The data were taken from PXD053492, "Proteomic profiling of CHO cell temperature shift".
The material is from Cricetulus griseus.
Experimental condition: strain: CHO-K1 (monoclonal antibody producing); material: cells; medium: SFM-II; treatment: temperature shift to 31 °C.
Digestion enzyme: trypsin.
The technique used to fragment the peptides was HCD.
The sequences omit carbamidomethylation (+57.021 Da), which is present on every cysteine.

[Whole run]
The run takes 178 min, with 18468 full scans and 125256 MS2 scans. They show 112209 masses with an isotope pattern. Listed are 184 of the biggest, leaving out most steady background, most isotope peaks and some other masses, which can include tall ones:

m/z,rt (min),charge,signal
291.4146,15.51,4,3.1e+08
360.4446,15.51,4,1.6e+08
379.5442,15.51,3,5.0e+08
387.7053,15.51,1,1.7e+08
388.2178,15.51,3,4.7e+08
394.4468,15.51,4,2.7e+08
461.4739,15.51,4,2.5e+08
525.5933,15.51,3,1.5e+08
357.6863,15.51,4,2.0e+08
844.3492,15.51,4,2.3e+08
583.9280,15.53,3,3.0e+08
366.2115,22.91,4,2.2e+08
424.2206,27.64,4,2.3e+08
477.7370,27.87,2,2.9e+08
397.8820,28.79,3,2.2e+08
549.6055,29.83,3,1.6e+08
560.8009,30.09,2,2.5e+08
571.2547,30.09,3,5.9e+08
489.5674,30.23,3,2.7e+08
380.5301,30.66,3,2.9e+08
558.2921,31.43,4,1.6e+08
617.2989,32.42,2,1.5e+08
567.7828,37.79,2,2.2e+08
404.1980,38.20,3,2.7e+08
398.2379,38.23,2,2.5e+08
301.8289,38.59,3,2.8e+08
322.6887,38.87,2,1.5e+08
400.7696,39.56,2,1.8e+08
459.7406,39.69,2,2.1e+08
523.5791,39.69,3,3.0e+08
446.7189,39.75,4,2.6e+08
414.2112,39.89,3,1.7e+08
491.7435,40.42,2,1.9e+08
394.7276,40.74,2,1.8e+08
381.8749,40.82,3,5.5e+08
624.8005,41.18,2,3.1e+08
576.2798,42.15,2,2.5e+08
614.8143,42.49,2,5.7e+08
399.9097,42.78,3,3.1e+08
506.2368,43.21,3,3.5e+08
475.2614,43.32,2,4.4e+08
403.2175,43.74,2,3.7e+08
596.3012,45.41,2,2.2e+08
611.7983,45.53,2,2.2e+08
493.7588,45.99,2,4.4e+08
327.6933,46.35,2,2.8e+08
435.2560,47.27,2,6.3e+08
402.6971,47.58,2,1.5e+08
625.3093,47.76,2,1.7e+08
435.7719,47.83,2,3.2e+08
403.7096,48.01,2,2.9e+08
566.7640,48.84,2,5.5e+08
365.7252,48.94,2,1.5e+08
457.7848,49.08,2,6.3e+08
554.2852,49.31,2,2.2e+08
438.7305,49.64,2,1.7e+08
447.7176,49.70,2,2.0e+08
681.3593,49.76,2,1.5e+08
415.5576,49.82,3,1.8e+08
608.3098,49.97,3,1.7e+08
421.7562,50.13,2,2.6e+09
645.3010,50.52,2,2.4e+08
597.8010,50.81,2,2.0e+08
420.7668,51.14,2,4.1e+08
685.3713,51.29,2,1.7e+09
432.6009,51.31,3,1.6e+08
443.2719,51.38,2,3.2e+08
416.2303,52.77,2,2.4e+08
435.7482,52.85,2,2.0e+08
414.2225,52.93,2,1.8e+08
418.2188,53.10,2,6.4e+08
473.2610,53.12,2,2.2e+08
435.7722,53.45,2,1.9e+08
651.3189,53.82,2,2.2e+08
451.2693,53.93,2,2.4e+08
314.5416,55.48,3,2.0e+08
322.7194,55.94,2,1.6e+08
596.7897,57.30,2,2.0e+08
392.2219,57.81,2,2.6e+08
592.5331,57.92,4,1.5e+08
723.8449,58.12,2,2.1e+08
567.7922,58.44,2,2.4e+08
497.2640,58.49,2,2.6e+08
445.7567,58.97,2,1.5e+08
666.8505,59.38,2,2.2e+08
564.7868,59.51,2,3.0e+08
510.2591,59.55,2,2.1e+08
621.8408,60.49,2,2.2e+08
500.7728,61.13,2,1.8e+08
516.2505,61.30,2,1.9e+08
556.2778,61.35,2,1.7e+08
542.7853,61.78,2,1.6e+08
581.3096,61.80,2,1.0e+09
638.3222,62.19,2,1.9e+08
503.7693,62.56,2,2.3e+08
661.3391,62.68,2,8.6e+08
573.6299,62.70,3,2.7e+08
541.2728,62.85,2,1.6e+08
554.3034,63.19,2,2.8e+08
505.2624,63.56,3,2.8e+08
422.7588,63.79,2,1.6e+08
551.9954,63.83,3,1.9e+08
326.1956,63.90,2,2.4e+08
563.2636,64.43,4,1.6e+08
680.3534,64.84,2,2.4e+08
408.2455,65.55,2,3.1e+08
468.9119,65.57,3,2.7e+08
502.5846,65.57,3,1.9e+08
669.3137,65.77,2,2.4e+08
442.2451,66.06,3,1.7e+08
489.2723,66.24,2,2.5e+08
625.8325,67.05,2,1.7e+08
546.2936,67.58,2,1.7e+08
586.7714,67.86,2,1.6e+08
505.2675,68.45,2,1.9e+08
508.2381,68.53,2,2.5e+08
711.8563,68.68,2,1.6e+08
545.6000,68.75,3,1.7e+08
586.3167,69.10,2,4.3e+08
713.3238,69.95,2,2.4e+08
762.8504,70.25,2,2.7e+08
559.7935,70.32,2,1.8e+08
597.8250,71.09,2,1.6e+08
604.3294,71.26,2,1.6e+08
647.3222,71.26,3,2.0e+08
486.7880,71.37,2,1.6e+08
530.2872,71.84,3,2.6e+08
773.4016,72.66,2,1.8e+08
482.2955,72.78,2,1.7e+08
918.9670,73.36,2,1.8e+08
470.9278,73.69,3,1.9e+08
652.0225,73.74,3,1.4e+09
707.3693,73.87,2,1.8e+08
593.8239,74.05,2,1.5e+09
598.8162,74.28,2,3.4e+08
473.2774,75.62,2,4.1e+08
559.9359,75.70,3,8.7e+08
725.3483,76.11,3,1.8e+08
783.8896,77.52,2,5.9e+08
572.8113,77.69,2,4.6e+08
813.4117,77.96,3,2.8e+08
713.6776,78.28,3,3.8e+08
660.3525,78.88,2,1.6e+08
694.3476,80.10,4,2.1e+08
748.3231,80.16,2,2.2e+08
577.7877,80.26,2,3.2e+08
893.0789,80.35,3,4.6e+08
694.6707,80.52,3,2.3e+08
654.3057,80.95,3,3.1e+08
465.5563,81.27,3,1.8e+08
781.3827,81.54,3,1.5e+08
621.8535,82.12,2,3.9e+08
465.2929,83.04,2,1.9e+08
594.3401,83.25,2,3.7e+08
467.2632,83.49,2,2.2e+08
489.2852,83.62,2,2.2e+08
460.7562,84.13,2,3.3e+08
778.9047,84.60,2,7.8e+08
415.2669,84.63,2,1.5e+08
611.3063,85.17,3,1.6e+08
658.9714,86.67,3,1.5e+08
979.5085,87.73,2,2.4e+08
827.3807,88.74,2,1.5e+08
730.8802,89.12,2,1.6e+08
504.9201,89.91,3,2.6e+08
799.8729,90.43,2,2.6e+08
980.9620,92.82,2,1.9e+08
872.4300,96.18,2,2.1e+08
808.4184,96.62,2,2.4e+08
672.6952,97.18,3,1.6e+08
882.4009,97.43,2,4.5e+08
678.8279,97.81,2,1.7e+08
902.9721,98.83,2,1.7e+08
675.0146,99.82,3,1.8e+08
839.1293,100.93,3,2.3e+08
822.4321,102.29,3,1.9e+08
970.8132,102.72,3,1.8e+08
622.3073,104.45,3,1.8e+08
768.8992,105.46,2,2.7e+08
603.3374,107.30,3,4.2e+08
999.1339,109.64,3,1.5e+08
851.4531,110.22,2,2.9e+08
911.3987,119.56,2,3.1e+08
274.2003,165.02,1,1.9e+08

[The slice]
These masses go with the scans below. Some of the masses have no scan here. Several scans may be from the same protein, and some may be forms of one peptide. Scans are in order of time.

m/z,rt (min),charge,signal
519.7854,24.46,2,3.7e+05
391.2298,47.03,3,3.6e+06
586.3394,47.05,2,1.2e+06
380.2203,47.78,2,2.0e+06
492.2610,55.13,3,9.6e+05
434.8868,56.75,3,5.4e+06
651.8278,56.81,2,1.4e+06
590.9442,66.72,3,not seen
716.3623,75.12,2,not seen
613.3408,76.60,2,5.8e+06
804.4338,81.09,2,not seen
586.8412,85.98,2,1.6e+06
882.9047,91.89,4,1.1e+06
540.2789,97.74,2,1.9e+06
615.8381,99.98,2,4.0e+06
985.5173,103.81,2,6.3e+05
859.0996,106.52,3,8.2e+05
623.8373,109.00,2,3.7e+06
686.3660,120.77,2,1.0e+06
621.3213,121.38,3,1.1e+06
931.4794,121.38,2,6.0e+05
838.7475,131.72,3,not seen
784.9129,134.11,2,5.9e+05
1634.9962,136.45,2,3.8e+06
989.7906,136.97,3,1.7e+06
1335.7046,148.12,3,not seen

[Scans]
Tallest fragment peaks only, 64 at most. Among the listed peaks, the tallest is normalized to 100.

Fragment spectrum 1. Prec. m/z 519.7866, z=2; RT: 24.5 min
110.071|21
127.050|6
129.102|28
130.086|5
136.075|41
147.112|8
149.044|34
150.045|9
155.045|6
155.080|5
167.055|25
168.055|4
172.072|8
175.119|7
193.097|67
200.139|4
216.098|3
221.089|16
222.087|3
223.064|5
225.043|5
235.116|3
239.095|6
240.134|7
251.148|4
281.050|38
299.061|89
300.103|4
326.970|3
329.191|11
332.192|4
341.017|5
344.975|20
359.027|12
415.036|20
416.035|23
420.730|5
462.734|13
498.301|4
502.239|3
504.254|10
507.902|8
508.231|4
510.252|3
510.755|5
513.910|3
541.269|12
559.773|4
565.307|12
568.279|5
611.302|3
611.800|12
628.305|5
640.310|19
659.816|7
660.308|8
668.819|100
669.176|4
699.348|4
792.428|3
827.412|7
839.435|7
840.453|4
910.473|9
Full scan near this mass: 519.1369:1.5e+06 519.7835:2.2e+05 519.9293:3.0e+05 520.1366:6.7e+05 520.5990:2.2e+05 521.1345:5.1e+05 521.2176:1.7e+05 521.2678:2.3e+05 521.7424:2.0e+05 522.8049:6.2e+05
What each peak is:
y1 +R	175.119
y3 +GP	329.191
y5 +PD	541.269
y8 +NAI	839.435
y9 +A	910.473
b2 +KA	200.139
b5 +NAI	498.301
Proposed peptide: KANAIPDGPR [good]
From: Tyrosine--tRNA ligase (Yars2, A0A8C2MSX7)

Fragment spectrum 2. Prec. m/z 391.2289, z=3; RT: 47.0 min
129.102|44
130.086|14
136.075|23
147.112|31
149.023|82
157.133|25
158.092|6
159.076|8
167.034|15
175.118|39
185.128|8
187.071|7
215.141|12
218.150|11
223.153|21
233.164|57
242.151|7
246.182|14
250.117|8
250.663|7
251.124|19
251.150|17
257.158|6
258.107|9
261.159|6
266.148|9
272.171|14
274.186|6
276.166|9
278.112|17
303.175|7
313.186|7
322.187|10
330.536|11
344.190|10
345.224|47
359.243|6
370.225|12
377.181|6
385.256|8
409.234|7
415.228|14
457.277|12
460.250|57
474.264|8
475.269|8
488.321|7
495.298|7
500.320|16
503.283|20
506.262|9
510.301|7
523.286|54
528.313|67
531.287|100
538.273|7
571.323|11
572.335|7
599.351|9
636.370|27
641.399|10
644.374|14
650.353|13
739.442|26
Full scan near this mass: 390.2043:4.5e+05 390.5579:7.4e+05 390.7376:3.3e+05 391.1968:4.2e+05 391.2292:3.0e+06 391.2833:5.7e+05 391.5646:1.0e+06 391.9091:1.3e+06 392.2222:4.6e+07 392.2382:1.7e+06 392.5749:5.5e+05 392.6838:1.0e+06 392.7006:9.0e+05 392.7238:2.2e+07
What each peak is:
y1 +R	175.118
y2 +V	274.186
y3 +A	345.224
y4 +D	460.250
y5 +A	531.287
y5++	266.148
y6 +I	644.374
b4	344.190
b5 +I	457.277
b6 +A	528.313
b7 +I	641.399
y1-NH3	158.092
y2-NH3	257.158
b6-H2O	510.301
a6	500.320
internal GAI	242.151
internal ADA	258.107
internal GAIA	313.186
Proposed peptide: SKGAIAIADAVR [firm]
From: Ran GTPase-activating protein 1 (Rangap1, A0A9J7FLS2)

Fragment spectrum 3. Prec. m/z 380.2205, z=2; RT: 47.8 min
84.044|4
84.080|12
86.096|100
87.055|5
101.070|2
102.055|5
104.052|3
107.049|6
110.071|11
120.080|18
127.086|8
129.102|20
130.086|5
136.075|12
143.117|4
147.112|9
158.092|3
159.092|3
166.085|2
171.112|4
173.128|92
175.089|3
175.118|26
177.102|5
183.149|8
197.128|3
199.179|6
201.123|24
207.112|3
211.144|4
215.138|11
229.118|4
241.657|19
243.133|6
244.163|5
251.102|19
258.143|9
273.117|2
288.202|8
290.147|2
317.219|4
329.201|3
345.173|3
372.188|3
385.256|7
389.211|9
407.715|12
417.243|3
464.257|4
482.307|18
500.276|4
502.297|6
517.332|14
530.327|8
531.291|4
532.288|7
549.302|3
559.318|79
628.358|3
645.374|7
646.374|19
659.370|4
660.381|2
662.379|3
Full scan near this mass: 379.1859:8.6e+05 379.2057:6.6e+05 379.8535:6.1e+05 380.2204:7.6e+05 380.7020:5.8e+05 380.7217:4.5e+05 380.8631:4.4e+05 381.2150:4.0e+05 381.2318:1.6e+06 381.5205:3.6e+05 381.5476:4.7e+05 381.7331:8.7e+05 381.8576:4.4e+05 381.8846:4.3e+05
What each peak is:
y1 +R	175.118
y2 +D	290.147
y3 +V	389.211
y4 +L	502.297
y5 +G	559.318
b2 +SL	201.123
b3 +G	258.143
y1-NH3	158.092
y2-NH3	273.117
y3-NH3	372.188
a2	173.128
internal LG-CO	143.117
internal LG	171.112
immonium L/I	86.096
Proposed peptide: SLGLVDR [firm]
From: ATP-dependent RNA helicase DHX30 (Dhx30, A0A8C2M596)

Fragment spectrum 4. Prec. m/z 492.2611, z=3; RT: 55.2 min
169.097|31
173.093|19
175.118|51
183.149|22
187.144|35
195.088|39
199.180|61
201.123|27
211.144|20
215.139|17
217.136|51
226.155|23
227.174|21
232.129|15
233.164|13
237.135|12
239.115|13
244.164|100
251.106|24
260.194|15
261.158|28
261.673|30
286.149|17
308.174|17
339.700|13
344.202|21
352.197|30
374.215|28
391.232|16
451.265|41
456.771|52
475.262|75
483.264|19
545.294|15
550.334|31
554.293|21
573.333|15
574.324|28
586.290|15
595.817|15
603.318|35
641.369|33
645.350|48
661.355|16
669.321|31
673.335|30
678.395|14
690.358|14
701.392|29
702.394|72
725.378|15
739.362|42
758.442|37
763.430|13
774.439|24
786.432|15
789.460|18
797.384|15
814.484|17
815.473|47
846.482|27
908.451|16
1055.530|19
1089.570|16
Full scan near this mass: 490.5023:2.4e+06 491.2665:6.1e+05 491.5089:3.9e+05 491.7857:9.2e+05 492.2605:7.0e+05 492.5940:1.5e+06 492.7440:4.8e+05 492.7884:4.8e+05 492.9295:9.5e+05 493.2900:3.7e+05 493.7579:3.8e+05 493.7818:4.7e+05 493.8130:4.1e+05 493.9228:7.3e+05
What each peak is:
y2 +PK	244.164
y3 +F	391.232
y4 +Y	554.293
y5 +D	669.321
y6 +Q	797.384
b2 +LT	215.139
b3 +H	352.197
b4 +V	451.265
b5 +V	550.334
b6 +Q	678.395
b6++	339.700
y2-H2O	226.155
b4-H2O++	217.136
b6-NH3	661.355
a2	187.144
Proposed peptide: LTHVVQQDYFPK [firm]
From: Ran GTPase-activating protein 1 (Rangap1, A0A9J7FLS2)

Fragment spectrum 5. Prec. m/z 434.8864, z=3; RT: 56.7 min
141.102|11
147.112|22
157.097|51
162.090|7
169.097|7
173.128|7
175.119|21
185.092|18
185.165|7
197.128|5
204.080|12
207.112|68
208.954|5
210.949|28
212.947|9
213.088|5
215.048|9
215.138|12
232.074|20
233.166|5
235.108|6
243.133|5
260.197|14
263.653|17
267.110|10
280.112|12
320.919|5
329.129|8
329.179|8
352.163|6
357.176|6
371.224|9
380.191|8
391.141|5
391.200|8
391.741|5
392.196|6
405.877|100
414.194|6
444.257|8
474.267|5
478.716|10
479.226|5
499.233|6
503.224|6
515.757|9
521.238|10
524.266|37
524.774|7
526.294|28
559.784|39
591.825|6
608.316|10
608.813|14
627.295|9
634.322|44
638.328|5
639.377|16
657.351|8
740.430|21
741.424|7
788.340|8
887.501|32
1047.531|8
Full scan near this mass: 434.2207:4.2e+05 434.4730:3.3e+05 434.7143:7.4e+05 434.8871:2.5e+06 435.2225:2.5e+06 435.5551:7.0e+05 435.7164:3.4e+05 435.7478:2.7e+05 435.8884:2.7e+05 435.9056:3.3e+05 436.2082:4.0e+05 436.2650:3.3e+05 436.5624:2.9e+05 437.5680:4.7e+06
What each peak is:
y1 +K	147.112
y2 +L	260.197
y4 +HE	526.294
y4++	263.653
y5 +L	639.377
y6 +T	740.430
y7 +F	887.501
y7++	444.257
y8 +C	1047.531
y8++	524.266
y9++ +A	559.784
y10++ +P	608.316
y10+++	405.877
b2 +SP	185.092
y3-H2O	371.224
y8-NH3++	515.757
a2	157.097
internal PAC	329.129
internal LHE	380.191
y10++ isotope	608.813
Proposed peptide: SPACFTLHELK [firm]
From: Ran GTPase-activating protein 1 (Rangap1, A0A9J7FLS2)

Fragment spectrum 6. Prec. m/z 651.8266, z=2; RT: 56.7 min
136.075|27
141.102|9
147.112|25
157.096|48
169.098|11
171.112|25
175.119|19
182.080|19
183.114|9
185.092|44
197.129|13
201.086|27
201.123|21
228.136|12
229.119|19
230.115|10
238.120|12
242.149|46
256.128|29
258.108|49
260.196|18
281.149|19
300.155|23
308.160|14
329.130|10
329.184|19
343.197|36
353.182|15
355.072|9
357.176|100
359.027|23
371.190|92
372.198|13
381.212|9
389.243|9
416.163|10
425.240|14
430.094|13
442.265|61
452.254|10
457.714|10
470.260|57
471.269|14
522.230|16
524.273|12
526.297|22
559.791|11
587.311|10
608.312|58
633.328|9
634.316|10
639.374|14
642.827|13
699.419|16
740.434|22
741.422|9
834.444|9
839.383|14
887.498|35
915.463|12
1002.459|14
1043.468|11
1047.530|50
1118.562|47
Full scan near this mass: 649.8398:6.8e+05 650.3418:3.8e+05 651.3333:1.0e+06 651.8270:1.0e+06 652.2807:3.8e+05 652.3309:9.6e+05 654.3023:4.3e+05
Same neutral mass as scan 5, in a different charge state and at about the same time. Recurring here: scan 5's y4, y5, y6, y7, y8, y8++, y9++ and y10++.
What each peak is:
y1 +K	147.112
y2 +L	260.196
y3 +E	389.243
y4 +H	526.297
y5 +L	639.374
y6 +T	740.434
y7 +F	887.498
y8 +C	1047.530
y8++	524.273
y9 +A	1118.562
y9++	559.791
y10++ +P	608.312
b2 +SP	185.092
b3 +A	256.128
b4 +C	416.163
b8++	457.714
b9 +E	1043.468
b9++	522.230
b3-H2O	238.120
a2	157.096
a3	228.136
prec-H2O++	642.827
internal PAC	329.130
Proposed peptide: SPACFTLHELK [firm]
From: Ran GTPase-activating protein 1 (Rangap1, A0A9J7FLS2)

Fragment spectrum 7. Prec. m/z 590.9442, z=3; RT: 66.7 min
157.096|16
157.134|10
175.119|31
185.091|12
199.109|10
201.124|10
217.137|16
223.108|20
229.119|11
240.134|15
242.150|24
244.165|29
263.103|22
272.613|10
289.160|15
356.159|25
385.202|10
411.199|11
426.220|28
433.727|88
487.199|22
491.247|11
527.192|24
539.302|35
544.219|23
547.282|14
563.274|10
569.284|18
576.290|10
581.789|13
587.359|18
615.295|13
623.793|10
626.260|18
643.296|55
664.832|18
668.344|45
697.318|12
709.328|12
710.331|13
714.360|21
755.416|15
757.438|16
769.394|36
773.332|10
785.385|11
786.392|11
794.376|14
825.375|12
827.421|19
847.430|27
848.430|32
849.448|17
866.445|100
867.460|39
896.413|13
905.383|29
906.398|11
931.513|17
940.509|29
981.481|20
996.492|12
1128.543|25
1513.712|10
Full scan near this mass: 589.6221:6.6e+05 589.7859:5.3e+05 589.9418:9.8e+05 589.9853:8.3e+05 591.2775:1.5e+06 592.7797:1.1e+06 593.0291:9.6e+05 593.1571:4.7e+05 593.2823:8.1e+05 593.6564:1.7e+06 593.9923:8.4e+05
What each peak is:
y1 +R	175.119
y2 +N	289.160
y3 +H	426.220
y4 +I	539.302
y5 +E	668.344
y6 +T	769.394
y6++	385.202
y7 +P	866.445
y7++	433.727
y8 +D	981.481
y8++	491.247
y9 +F	1128.543
b2 +PS	185.091
b4 +GN	356.159
b5 +M	487.199
b6 +G	544.219
b7 +V	643.296
b9 +FD	905.383
y7-H2O	848.430
b6-NH3	527.192
b7-NH3	626.260
b8-NH3	773.332
a2	157.096
a7	615.295
internal PT	199.109
internal FD	263.103
Proposed peptide: PSGNMGVFDPTEIHNR [firm]
From: Protein cornichon homolog 4 isoform X2 (Cnih4, A0A9J7G2Q8)

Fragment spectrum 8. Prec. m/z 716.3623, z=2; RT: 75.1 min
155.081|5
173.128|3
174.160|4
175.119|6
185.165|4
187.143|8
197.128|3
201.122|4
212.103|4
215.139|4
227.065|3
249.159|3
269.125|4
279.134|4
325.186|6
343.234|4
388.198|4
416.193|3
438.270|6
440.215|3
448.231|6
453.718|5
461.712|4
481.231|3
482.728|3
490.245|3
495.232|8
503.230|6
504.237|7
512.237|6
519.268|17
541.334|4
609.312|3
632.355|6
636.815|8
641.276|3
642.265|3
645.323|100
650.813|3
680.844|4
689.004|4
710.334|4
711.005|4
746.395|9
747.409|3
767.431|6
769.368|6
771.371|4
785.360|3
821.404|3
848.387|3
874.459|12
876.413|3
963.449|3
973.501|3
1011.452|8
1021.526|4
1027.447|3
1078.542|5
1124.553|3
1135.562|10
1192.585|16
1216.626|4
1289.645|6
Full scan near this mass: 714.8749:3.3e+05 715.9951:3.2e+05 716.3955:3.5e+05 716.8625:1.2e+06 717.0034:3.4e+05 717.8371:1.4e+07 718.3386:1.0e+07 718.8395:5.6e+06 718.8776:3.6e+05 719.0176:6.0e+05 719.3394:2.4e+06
What each peak is:
y1 +R	175.119
y3 +CL	448.231
y4 +A	519.268
y5 +I	632.355
y6 +N	746.395
y7 +Q	874.459
y8 +F	1021.526
y9 +G	1078.542
y10 +G	1135.562
y11 +G	1192.585
y12 +P	1289.645
y12++	645.323
y13++ +A	680.844
y12-NH3++	636.815
internal PG	155.081
internal PGG	212.103
internal PGGG	269.125
internal PGGGF	416.193
Proposed peptide: AAPGGGFQNIACLR [firm]
From: tRNA (guanine-N(7)-)-methyltransferase (Mettl1, A0A9J7F300)

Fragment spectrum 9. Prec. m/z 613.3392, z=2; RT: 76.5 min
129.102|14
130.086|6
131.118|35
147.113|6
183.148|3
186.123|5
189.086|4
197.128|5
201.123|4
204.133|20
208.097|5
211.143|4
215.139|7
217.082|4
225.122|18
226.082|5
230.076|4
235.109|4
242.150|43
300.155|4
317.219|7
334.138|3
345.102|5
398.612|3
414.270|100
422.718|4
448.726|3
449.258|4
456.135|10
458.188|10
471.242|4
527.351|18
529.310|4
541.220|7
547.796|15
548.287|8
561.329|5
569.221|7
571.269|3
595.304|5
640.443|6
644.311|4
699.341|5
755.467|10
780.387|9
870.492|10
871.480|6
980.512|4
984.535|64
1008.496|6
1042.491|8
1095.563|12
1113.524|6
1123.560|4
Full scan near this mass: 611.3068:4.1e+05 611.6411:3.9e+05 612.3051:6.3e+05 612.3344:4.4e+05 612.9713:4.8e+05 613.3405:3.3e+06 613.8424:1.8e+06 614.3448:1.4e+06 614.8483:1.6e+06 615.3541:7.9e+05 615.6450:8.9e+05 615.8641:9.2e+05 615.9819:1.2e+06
What each peak is:
y1 +K	147.113
y2 +G	204.133
y3 +L	317.219
y4 +P	414.270
y5 +L	527.351
y6 +I	640.443
y7 +D	755.467
y8 +D	870.492
y9 +N	984.535
b2 +LQ	242.150
b6	699.341
y1-H2O	129.102
y1-NH3	130.086
y2-H2O	186.123
y10-NH3	1095.563
y10-H2O++	547.796
y10-NH3++	548.287
b2-NH3	225.122
b5-NH3	569.221
internal LP-CO	183.148
internal LP	211.143
internal ND	230.076
internal NDD	345.102
internal NDDI	458.188
Proposed peptide: LQNDDILPLGK [firm]
From: ATP-dependent RNA helicase DHX30 (Dhx30, A0A8C2M596)

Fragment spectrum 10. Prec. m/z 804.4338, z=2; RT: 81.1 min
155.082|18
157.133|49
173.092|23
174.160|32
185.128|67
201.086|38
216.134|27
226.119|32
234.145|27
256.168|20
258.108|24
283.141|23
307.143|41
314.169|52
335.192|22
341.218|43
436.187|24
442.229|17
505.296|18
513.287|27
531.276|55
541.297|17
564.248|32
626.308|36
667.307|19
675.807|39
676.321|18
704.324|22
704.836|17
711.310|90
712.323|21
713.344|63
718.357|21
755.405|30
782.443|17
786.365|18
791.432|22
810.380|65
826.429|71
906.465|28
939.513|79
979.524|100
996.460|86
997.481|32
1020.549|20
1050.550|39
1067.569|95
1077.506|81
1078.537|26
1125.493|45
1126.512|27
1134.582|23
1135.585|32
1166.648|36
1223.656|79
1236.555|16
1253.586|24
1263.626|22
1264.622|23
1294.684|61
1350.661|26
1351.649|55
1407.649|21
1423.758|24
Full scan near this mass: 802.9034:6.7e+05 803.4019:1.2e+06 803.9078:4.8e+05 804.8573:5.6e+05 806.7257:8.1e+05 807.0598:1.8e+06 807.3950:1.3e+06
What each peak is:
y2 +SK	234.145
y3 +T	335.192
y5 +YQ	626.308
y6 +S	713.344
y7 +L	826.429
y8 +L	939.513
y9 +Q	1067.569
y10 +V	1166.648
y11 +G	1223.656
y12 +A	1294.684
b2 +LA	185.128
b3 +E	314.169
b5 +AG	442.229
b6 +V	541.297
b8 +QL	782.443
y2-H2O	216.134
y9-NH3	1050.550
a2	157.133
internal EAG	258.108
internal VQL	341.218
Proposed peptide: LAEAGVQLLSYQTSK [firm]
From: D-3-phosphoglycerate dehydrogenase (Phgdh, G3HP75)

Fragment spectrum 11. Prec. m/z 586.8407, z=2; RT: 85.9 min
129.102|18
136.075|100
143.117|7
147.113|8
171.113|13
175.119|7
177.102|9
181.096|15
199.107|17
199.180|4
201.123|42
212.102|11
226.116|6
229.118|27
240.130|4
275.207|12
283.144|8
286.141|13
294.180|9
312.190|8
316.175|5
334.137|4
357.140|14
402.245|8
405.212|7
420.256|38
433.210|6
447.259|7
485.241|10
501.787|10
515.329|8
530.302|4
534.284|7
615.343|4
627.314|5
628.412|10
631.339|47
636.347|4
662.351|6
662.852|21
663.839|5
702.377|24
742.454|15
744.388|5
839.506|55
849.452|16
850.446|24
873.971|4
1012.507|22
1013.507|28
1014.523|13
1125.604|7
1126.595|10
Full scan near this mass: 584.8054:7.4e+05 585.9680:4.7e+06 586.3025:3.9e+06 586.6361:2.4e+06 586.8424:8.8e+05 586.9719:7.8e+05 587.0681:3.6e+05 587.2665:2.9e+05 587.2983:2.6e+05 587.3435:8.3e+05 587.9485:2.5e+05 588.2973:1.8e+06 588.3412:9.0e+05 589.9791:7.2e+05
What each peak is:
y1 +R	175.119
y3 +QV	402.245
y4 +I	515.329
y5 +L	628.412
y6 +N	742.454
y7 +P	839.506
y7++	420.256
y8++ +Y	501.787
b2 +GL	171.113
a2	143.117
immonium Y	136.075
Proposed peptide: GLYPNLIQVR [firm]
From: ATP-dependent RNA helicase DHX30 (Dhx30, A0A8C2M596)

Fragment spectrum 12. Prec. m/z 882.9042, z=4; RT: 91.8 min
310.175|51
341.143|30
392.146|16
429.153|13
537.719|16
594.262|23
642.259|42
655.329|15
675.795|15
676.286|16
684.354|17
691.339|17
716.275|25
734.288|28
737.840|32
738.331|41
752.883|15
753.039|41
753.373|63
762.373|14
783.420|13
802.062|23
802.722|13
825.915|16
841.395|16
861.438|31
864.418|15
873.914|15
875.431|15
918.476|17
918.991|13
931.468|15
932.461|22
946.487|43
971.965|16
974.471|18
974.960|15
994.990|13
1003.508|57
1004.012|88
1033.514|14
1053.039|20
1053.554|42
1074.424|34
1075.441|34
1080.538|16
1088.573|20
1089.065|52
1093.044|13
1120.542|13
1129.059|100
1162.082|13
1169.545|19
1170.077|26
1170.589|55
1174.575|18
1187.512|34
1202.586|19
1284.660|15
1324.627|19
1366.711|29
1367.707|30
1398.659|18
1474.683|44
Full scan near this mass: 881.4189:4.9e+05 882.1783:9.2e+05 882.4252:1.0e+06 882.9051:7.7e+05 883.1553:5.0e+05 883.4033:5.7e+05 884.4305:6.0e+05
What each peak is:
y2 +YK	310.175
y6	738.331
y13	1474.683
y13++	737.840
y19++	1080.538
y20++ +P	1129.059
y20+++	753.039
y21++ +F	1202.586
y21+++	802.062
y23++ +DE	1324.627
y20-NH3++	1120.542
b7-NH3	716.275
internal FDE	392.146
internal PESDIL	655.329
y20+++ isotope	753.373
Proposed peptide: SIDDTSNFDEFPESDILKPTVTSNHPESDYK as its M+1 isotope [tentative]; alternatively SIDDTSN[+0.9840]FDEFPESDILKPTVTSNHPESDYK [speculative]
The 1 Da shift has two readings: isotope or deamidation.
From: non-specific serine/threonine protein kinase (Stk38, A0A3L7IER1), if the peptide is right

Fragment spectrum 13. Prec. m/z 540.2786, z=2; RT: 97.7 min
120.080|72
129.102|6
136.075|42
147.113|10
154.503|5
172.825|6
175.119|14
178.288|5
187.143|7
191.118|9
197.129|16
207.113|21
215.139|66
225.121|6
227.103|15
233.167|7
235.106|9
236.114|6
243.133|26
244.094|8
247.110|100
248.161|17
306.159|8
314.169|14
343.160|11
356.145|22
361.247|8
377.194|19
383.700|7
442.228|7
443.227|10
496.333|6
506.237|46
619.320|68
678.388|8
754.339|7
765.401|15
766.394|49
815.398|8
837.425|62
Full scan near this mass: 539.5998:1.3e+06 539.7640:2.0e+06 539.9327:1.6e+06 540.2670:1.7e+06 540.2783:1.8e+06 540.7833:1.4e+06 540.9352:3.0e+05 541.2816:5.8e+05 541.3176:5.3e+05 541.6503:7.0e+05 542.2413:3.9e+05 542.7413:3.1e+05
What each peak is:
y1 +R	175.119
y2 +M	306.159
y3 +A	377.194
y4 +E	506.237
y5 +L	619.320
y6 +F	766.394
y6++	383.700
y7 +A	837.425
b2 +EL	243.133
b3 +A	314.169
b2-H2O	225.121
b4-H2O	443.227
a2	215.139
immonium F	120.080
Proposed peptide: ELAFLEAMR [firm]
From: Ethanolamine-phosphate cytidylyltransferase (Pcyt2, A0A8C2M1J0)

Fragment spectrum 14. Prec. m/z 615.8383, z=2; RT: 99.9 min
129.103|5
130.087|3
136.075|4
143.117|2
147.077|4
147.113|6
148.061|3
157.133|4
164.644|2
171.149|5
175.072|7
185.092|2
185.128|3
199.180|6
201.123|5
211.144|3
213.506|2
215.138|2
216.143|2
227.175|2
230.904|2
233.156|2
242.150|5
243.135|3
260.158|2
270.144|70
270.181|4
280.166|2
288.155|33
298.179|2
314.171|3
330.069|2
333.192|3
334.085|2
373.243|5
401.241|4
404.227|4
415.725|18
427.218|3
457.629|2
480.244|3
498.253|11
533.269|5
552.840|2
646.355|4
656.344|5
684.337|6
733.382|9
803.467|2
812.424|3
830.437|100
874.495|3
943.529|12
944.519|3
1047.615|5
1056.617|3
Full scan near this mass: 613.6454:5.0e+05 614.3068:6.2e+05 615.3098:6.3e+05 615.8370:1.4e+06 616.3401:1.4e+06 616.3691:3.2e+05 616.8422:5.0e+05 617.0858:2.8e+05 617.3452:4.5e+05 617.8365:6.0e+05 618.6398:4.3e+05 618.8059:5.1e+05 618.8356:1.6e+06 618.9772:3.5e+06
What each peak is:
y1 +K	147.113
y2 +W	333.192
y3 +A	404.227
y4 +E	533.269
y5 +L	646.355
y6 +S	733.382
y7 +P	830.437
y7++	415.725
y8 +L	943.529
y9 +L	1056.617
b2 +SS	175.072
b3 +L	288.155
b4 +L	401.241
y1-H2O	129.103
y1-NH3	130.087
y7-H2O	812.424
b3-H2O	270.144
a2	147.077
a3	260.158
a4	373.243
internal PS	185.092
internal LL-CO	199.180
internal SL	201.123
internal LP	211.144
internal LE-CO	215.138
internal LL	227.175
internal LE	243.135
internal LEA	314.171
internal PSLE	427.218
internal PSLEA	498.253
internal PSLEAW	684.337
Proposed peptide: SSLLPSLEAWK [firm]
From: D-3-phosphoglycerate dehydrogenase (Phgdh, G3HP75)

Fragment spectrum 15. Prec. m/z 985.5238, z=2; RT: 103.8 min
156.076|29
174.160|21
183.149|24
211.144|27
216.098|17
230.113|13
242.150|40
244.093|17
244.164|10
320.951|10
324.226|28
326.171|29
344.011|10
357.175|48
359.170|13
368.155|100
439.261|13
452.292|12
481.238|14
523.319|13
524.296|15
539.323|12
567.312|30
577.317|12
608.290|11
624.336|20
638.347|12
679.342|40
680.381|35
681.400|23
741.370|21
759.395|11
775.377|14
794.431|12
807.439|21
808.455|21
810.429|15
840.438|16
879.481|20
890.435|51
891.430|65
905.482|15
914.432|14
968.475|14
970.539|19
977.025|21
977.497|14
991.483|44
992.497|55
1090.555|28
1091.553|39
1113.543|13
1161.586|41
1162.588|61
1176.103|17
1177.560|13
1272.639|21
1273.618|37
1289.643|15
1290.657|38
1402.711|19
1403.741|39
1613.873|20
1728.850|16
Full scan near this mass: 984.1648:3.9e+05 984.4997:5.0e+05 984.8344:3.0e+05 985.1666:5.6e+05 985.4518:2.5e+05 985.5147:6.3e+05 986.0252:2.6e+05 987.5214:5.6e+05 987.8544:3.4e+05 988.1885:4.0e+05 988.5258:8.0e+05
What each peak is:
y1 +H	156.076
y3 +PD	368.155
y4 +L	481.238
y6 +PT	679.342
y8 +PN	890.435
y9 +T	991.483
y10 +V	1090.555
y11 +A	1161.586
y12 +Q	1289.643
b2 +IQ	242.150
b3 +D	357.175
b5 +PI	567.312
b7 +LQ	808.455
b8 +A	879.481
y7-H2O	775.377
internal PIL	324.226
internal DPI	326.171
internal PILQA	523.319
y10 isotope	1091.553
y11 isotope	1162.588
y12 isotope	1290.657
Proposed peptide: IQDPILQAVTPNPTLPDH as its M+1 isotope [firm]
From: tRNA (guanine-N(7)-)-methyltransferase (Mettl1, A0A9J7F300)

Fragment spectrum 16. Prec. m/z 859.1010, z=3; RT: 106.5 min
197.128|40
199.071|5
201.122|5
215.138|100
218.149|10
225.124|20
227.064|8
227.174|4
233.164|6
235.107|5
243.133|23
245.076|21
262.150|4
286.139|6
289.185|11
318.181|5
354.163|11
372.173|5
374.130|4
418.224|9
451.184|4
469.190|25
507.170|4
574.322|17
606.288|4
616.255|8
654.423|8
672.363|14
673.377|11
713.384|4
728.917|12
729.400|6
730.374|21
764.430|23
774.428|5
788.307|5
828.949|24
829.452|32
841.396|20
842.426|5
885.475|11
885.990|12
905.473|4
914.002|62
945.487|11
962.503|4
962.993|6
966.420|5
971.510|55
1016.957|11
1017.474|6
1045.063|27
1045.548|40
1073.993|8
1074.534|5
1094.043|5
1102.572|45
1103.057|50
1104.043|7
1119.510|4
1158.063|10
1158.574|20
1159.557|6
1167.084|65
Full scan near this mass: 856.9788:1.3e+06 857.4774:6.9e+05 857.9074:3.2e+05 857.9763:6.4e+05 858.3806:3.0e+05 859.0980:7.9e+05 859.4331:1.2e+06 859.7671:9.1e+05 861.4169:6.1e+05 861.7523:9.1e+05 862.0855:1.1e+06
What each peak is:
y2 +AK	218.149
y3 +A	289.185
y4 +E	418.224
y6 +GV	574.322
y7 +V	673.377
y8 +T	774.428
y10 +GN	945.487
y11 +E	1074.534
y13++ +RL	672.363
y14++ +L	728.917
y15++ +A	764.430
y16++ +E	828.949
y17++ +L	885.475
y18++ +G	914.002
y19++ +D	971.510
y20++ +F	1045.063
y21++ +D	1102.572
y22++ +E	1167.084
b2 +EI	243.133
b3 +E	372.173
y2-NH3	201.122
y18-NH3++	905.473
y19-H2O++	962.503
y19-NH3++	962.993
y21-NH3++	1094.043
y22-H2O++	1158.063
y22-NH3++	1158.574
b2-H2O	225.124
b3-H2O	354.163
b4-H2O	469.190
b5-H2O	616.255
b7-H2O	788.307
a2	215.138
internal ED-H2O	227.064
internal ED	245.076
internal DGL	286.139
internal EDFD	507.170
y16++ isotope	829.452
Proposed peptide: EIEDFDGLEALRLEGNTVGVEAAK [firm]
From: Ran GTPase-activating protein 1 (Rangap1, A0A9J7FLS2)

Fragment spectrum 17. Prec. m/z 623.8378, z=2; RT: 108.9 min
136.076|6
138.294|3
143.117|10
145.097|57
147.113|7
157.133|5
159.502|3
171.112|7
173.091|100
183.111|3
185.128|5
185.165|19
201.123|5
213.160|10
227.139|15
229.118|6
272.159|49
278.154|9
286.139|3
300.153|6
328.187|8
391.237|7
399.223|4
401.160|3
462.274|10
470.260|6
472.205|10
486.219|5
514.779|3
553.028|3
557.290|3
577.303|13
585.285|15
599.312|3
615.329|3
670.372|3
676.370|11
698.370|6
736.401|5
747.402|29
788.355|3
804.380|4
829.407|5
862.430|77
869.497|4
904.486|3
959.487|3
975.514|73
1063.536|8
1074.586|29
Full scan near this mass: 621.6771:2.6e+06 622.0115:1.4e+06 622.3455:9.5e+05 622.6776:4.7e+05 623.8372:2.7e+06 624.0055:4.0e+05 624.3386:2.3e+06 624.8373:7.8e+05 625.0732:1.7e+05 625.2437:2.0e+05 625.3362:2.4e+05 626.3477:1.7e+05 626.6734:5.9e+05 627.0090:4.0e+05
What each peak is:
y1 +K	147.113
y2 +M	278.154
y3 +L	391.237
y4 +A	462.274
y5 +D	577.303
y6 +V	676.370
y7 +A	747.402
y8 +D	862.430
y9 +L	975.514
y10 +V	1074.586
b2 +TA	173.091
b3 +V	272.159
b7	670.372
a2	145.097
prec-NH3++	615.329
internal AV-CO	143.117
internal AL-CO	157.133
internal AV	171.112
internal AL	185.128
internal VL-CO	185.165
internal LD-CO	201.123
internal VL	213.160
internal LD	229.118
internal DAV	286.139
internal LDA	300.153
internal VLD	328.187
internal AVLD	399.223
Proposed peptide: TAVLDAVDALMK [firm]
From: Ran GTPase-activating protein 1 (Rangap1, A0A9J7FLS2)

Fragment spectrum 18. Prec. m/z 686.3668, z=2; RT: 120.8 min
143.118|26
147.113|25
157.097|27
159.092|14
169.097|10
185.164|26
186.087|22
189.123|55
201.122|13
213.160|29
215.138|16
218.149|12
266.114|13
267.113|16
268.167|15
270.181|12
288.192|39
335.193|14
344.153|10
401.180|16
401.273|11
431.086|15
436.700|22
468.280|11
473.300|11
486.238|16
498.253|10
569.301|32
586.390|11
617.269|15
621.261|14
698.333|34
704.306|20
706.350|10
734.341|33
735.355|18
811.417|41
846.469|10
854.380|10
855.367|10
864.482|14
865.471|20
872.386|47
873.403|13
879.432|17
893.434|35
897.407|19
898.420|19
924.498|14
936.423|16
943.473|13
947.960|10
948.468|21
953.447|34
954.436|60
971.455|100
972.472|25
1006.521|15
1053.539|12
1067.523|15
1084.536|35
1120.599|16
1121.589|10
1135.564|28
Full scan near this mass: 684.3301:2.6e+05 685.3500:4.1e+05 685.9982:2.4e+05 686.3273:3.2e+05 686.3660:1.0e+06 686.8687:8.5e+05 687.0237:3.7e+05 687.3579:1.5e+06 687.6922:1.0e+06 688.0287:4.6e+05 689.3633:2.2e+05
What each peak is:
y2 +GL	189.123
y3 +V	288.192
y4 +I	401.273
b2 +NA	186.087
b4 +GT	344.153
b6 +CL	617.269
b7 +S	704.306
b9 +PA	872.386
b10 +V	971.455
b11 +I	1084.536
y3-H2O	270.181
b9-H2O	854.380
b9-NH3	855.367
b10-H2O	953.447
b10-NH3	954.436
b11-NH3	1067.523
internal PAV	268.167
Proposed peptide: NAGTCLSPAVIVGL [firm]
From: D-3-phosphoglycerate dehydrogenase (Phgdh, G3HP75)

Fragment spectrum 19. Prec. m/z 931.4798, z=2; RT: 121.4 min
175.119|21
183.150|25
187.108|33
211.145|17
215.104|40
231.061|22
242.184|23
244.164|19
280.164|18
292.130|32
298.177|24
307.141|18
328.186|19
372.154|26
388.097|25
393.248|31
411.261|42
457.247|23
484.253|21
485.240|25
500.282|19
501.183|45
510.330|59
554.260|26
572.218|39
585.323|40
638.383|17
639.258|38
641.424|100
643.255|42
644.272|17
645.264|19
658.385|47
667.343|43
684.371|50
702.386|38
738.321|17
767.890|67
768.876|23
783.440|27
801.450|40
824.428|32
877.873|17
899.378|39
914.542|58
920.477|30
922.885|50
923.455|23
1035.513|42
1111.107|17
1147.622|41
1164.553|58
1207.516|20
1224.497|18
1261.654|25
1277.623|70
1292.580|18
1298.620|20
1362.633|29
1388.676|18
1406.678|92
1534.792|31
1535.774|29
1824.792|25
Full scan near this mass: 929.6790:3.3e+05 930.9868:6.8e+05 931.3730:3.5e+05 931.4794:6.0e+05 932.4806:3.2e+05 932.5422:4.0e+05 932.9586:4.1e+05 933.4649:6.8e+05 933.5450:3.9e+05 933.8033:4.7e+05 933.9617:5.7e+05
What each peak is:
y1 +R	175.119
y6	658.385
y8 +FD	920.477
y9 +D	1035.513
y10 +E	1164.553
y11 +I	1277.623
y12 +E	1406.678
y13 +K	1534.792
y13++	767.890
y14++ +I	824.428
b2 +DV	215.104
b3 +I	328.186
b5 +KE	585.323
y12-H2O	1388.676
a2	187.108
Proposed peptide: DVIKEIEDFDGLEALR [firm]
From: Ran GTPase-activating protein 1 (Rangap1, A0A9J7FLS2)

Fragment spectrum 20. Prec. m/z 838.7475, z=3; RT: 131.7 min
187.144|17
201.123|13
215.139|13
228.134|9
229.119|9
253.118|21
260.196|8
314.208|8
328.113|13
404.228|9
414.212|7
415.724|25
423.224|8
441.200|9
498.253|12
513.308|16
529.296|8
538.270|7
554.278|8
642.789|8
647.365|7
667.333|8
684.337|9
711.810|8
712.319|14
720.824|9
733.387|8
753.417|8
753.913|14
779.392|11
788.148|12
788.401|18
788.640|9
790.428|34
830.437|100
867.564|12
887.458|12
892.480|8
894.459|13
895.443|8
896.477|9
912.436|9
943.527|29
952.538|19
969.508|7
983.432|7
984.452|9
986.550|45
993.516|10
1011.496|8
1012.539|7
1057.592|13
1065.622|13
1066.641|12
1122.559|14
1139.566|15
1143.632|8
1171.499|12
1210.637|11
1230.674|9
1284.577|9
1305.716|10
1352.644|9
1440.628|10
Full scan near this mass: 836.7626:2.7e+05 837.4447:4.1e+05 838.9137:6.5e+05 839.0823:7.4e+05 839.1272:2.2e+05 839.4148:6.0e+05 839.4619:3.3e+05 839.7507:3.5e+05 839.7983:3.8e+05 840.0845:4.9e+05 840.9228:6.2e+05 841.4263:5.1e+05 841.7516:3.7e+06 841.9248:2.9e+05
Compared with scan 14, the neutral mass is about 1283.56 Da heavier. Shared peaks include that scan's y3, y6, y7, y7++ and y8.
What each peak is:
y3 +AWK	404.228
y6 +SLE	733.387
y7 +P	830.437
y7++	415.724
y8 +L	943.527
y10 +SL	1143.632
y11 +S	1230.674
b9	983.432
b11 +MG	1171.499
b12 +L	1284.577
b12++	642.789
b14-H2O	1440.628
b14-H2O++	720.824
internal SLL	314.208
internal PSLEA	498.253
internal PSLEAW	684.337
Proposed peptide: ASDGETWHVMGLSSLLPSLEAWK [good]
From: D-3-phosphoglycerate dehydrogenase (Phgdh, G3HP75)

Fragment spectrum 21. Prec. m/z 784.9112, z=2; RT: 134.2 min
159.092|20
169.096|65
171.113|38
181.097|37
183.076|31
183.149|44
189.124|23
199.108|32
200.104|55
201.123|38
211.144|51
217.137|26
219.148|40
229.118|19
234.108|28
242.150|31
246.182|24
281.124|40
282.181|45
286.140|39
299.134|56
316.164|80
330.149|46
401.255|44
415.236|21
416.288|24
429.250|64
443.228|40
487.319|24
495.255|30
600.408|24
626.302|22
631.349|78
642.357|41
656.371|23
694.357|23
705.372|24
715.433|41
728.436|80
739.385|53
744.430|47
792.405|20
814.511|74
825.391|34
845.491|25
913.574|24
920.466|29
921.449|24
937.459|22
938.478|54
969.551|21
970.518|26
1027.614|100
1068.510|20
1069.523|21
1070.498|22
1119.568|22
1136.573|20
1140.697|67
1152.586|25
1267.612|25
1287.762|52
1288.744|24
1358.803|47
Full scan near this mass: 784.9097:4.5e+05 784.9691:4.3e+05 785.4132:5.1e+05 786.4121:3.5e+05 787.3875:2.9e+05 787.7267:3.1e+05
What each peak is:
y2 +GL	189.124
y6	631.349
y7 +L	744.430
b2 +AQ	200.104
b7	694.357
b8 +M	825.391
b9 +L	938.478
b11 +PT	1136.573
b12 +M	1267.612
y2-H2O	171.113
y4-H2O	415.236
b2-NH3	183.076
b9-H2O	920.466
b9-NH3	921.449
b11-NH3	1119.568
Proposed peptide: AQPSNPVMLPTMIGL [firm]
From: D-3-phosphoglycerate dehydrogenase (Phgdh, G3HP75)

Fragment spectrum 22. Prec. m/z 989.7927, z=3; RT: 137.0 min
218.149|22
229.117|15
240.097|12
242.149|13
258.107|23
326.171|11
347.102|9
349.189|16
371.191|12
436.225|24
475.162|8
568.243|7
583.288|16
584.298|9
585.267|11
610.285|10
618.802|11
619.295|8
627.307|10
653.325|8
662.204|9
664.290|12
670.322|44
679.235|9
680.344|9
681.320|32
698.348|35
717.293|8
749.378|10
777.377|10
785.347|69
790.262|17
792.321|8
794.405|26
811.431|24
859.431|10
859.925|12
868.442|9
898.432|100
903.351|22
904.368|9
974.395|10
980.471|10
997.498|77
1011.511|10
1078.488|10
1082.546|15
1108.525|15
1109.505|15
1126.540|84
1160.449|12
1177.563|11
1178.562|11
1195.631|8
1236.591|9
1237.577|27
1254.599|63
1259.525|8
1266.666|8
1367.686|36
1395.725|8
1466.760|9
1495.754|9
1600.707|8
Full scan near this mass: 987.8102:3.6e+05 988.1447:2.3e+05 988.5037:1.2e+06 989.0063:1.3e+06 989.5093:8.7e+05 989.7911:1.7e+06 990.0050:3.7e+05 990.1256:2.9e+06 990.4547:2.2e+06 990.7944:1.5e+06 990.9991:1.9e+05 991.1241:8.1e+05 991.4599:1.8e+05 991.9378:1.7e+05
What each peak is:
y2 +AK	218.149
y3 +M	349.189
y4 +S	436.225
y5 +F	583.288
y6 +S	670.322
y7 +D	785.347
y8 +L	898.432
y11 +QEV	1254.599
y12 +L	1367.686
y13 +Q	1495.754
b2 +LD	229.117
b6	627.307
b7 +A	698.348
b8 +L	811.431
b9 +G	868.442
b10 +E	997.498
b11 +E	1126.540
b15	1600.707
y11-H2O	1236.591
y11-NH3	1237.577
y11-H2O++	618.802
y11-NH3++	619.295
b6-NH3	610.285
b7-H2O	680.344
b7-NH3	681.320
b8-NH3	794.405
b10-NH3	980.471
b11-H2O	1108.525
b11-NH3	1109.505
internal EQ-H2O	240.097
internal QL	242.149
internal EQ	258.107
internal EGC	347.102
internal EQL	371.191
internal GCEQ	475.162
Proposed peptide: LDLNGNALGEEGCEQLQEVLDSFSMAK [firm]
From: Ran GTPase-activating protein 1 (Rangap1, A0A9J7FLS2)
Further peaks fit a co-eluting peptide: VPSTEAEALASSLMGLFEK, 2+, precursor 990.50. Ions: y9 1011.511, y10 1082.546, y11 1195.631, y12 1266.666, y13 1395.725, y14 1466.760

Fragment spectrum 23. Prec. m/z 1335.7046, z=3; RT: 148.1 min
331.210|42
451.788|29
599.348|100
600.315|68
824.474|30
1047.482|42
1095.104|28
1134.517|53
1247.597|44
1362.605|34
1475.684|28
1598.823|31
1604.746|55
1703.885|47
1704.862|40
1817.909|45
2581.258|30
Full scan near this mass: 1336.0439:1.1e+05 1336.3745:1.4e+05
What each peak is:
y3 +GVR	331.210
y6 +GPD	600.315
y10	1047.482
y11 +S	1134.517
y12 +L	1247.597
y13 +D	1362.605
y14 +L	1475.684
y15 +E	1604.746
y34++	1703.885
b5	599.348
b22++	1095.104
Proposed peptide: LRSEIPPALISLGEGLITAGAQ[+0.9840]LVELDLSDNAFGPDGVR [good]
From: Ran GTPase-activating protein 1 (Rangap1, A0A9J7FLS2)

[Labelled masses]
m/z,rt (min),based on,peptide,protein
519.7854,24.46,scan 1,KANAIPDGPR,Yars2
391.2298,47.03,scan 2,SKGAIAIADAVR,Rangap1
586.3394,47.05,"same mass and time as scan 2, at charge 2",SKGAIAIADAVR,Rangap1
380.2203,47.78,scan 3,SLGLVDR,Dhx30
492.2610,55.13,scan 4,LTHVVQQDYFPK,Rangap1
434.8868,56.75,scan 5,SPACFTLHELK,Rangap1
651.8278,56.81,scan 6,SPACFTLHELK,Rangap1
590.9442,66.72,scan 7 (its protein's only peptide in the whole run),PSGNMGVFDPTEIHNR,Cnih4 (rests on one peptide)
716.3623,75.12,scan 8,AAPGGGFQNIACLR,Mettl1
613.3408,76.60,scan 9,LQNDDILPLGK,Dhx30
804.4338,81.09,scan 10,LAEAGVQLLSYQTSK,Phgdh
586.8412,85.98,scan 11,GLYPNLIQVR,Dhx30
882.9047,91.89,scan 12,SIDDTSNFDEFPESDILKPTVTSNHPESDYK as its M+1 isotope (only a guess),"Stk38, if the peptide is right"
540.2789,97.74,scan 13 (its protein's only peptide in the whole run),ELAFLEAMR,Pcyt2 (rests on one peptide)
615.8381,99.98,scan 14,SSLLPSLEAWK,Phgdh
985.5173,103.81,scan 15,IQDPILQAVTPNPTLPDH as its M+1 isotope,Mettl1
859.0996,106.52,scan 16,EIEDFDGLEALRLEGNTVGVEAAK,Rangap1
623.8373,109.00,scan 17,TAVLDAVDALMK,Rangap1
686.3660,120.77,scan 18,NAGTCLSPAVIVGL,Phgdh
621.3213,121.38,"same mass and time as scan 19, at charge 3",DVIKEIEDFDGLEALR,Rangap1
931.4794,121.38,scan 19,DVIKEIEDFDGLEALR,Rangap1
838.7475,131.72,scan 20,ASDGETWHVMGLSSLLPSLEAWK,Phgdh
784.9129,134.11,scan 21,AQPSNPVMLPTMIGL,Phgdh
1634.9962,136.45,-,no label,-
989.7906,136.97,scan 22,LDLNGNALGEEGCEQLQEVLDSFSMAK,Rangap1
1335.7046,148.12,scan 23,LRSEIPPALISLGEGLITAGAQ[+0.9840]LVELDLSDNAFGPDGVR,Rangap1

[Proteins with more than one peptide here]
- Scans 2, 4, 5, 6, 16, 17, 19, 22 and 23: 8 peptides of Ran GTPase-activating protein 1 (Rangap1, A0A9J7FLS2). These scans cover residues 40-67, 92-130, 138-148, 278-289, 326-352, 487-498 and 541-552 of its 586 residues.
- Scans 3, 9 and 11: 3 peptides of ATP-dependent RNA helicase DHX30 (Dhx30, A0A8C2M596). These scans cover residues 342-348, 406-416 and 1050-1059 of its 1222 residues.
- Scans 8 and 15: 2 peptides of tRNA (guanine-N(7)-)-methyltransferase (Mettl1, A0A9J7F300). These scans cover residues 225-238 and 359-376 of its 376 residues.
- Scans 10, 14, 18, 20 and 21: 5 peptides of D-3-phosphoglycerate dehydrogenase (Phgdh, G3HP75). These scans cover residues 365-378 and 470-522 of its 533 residues.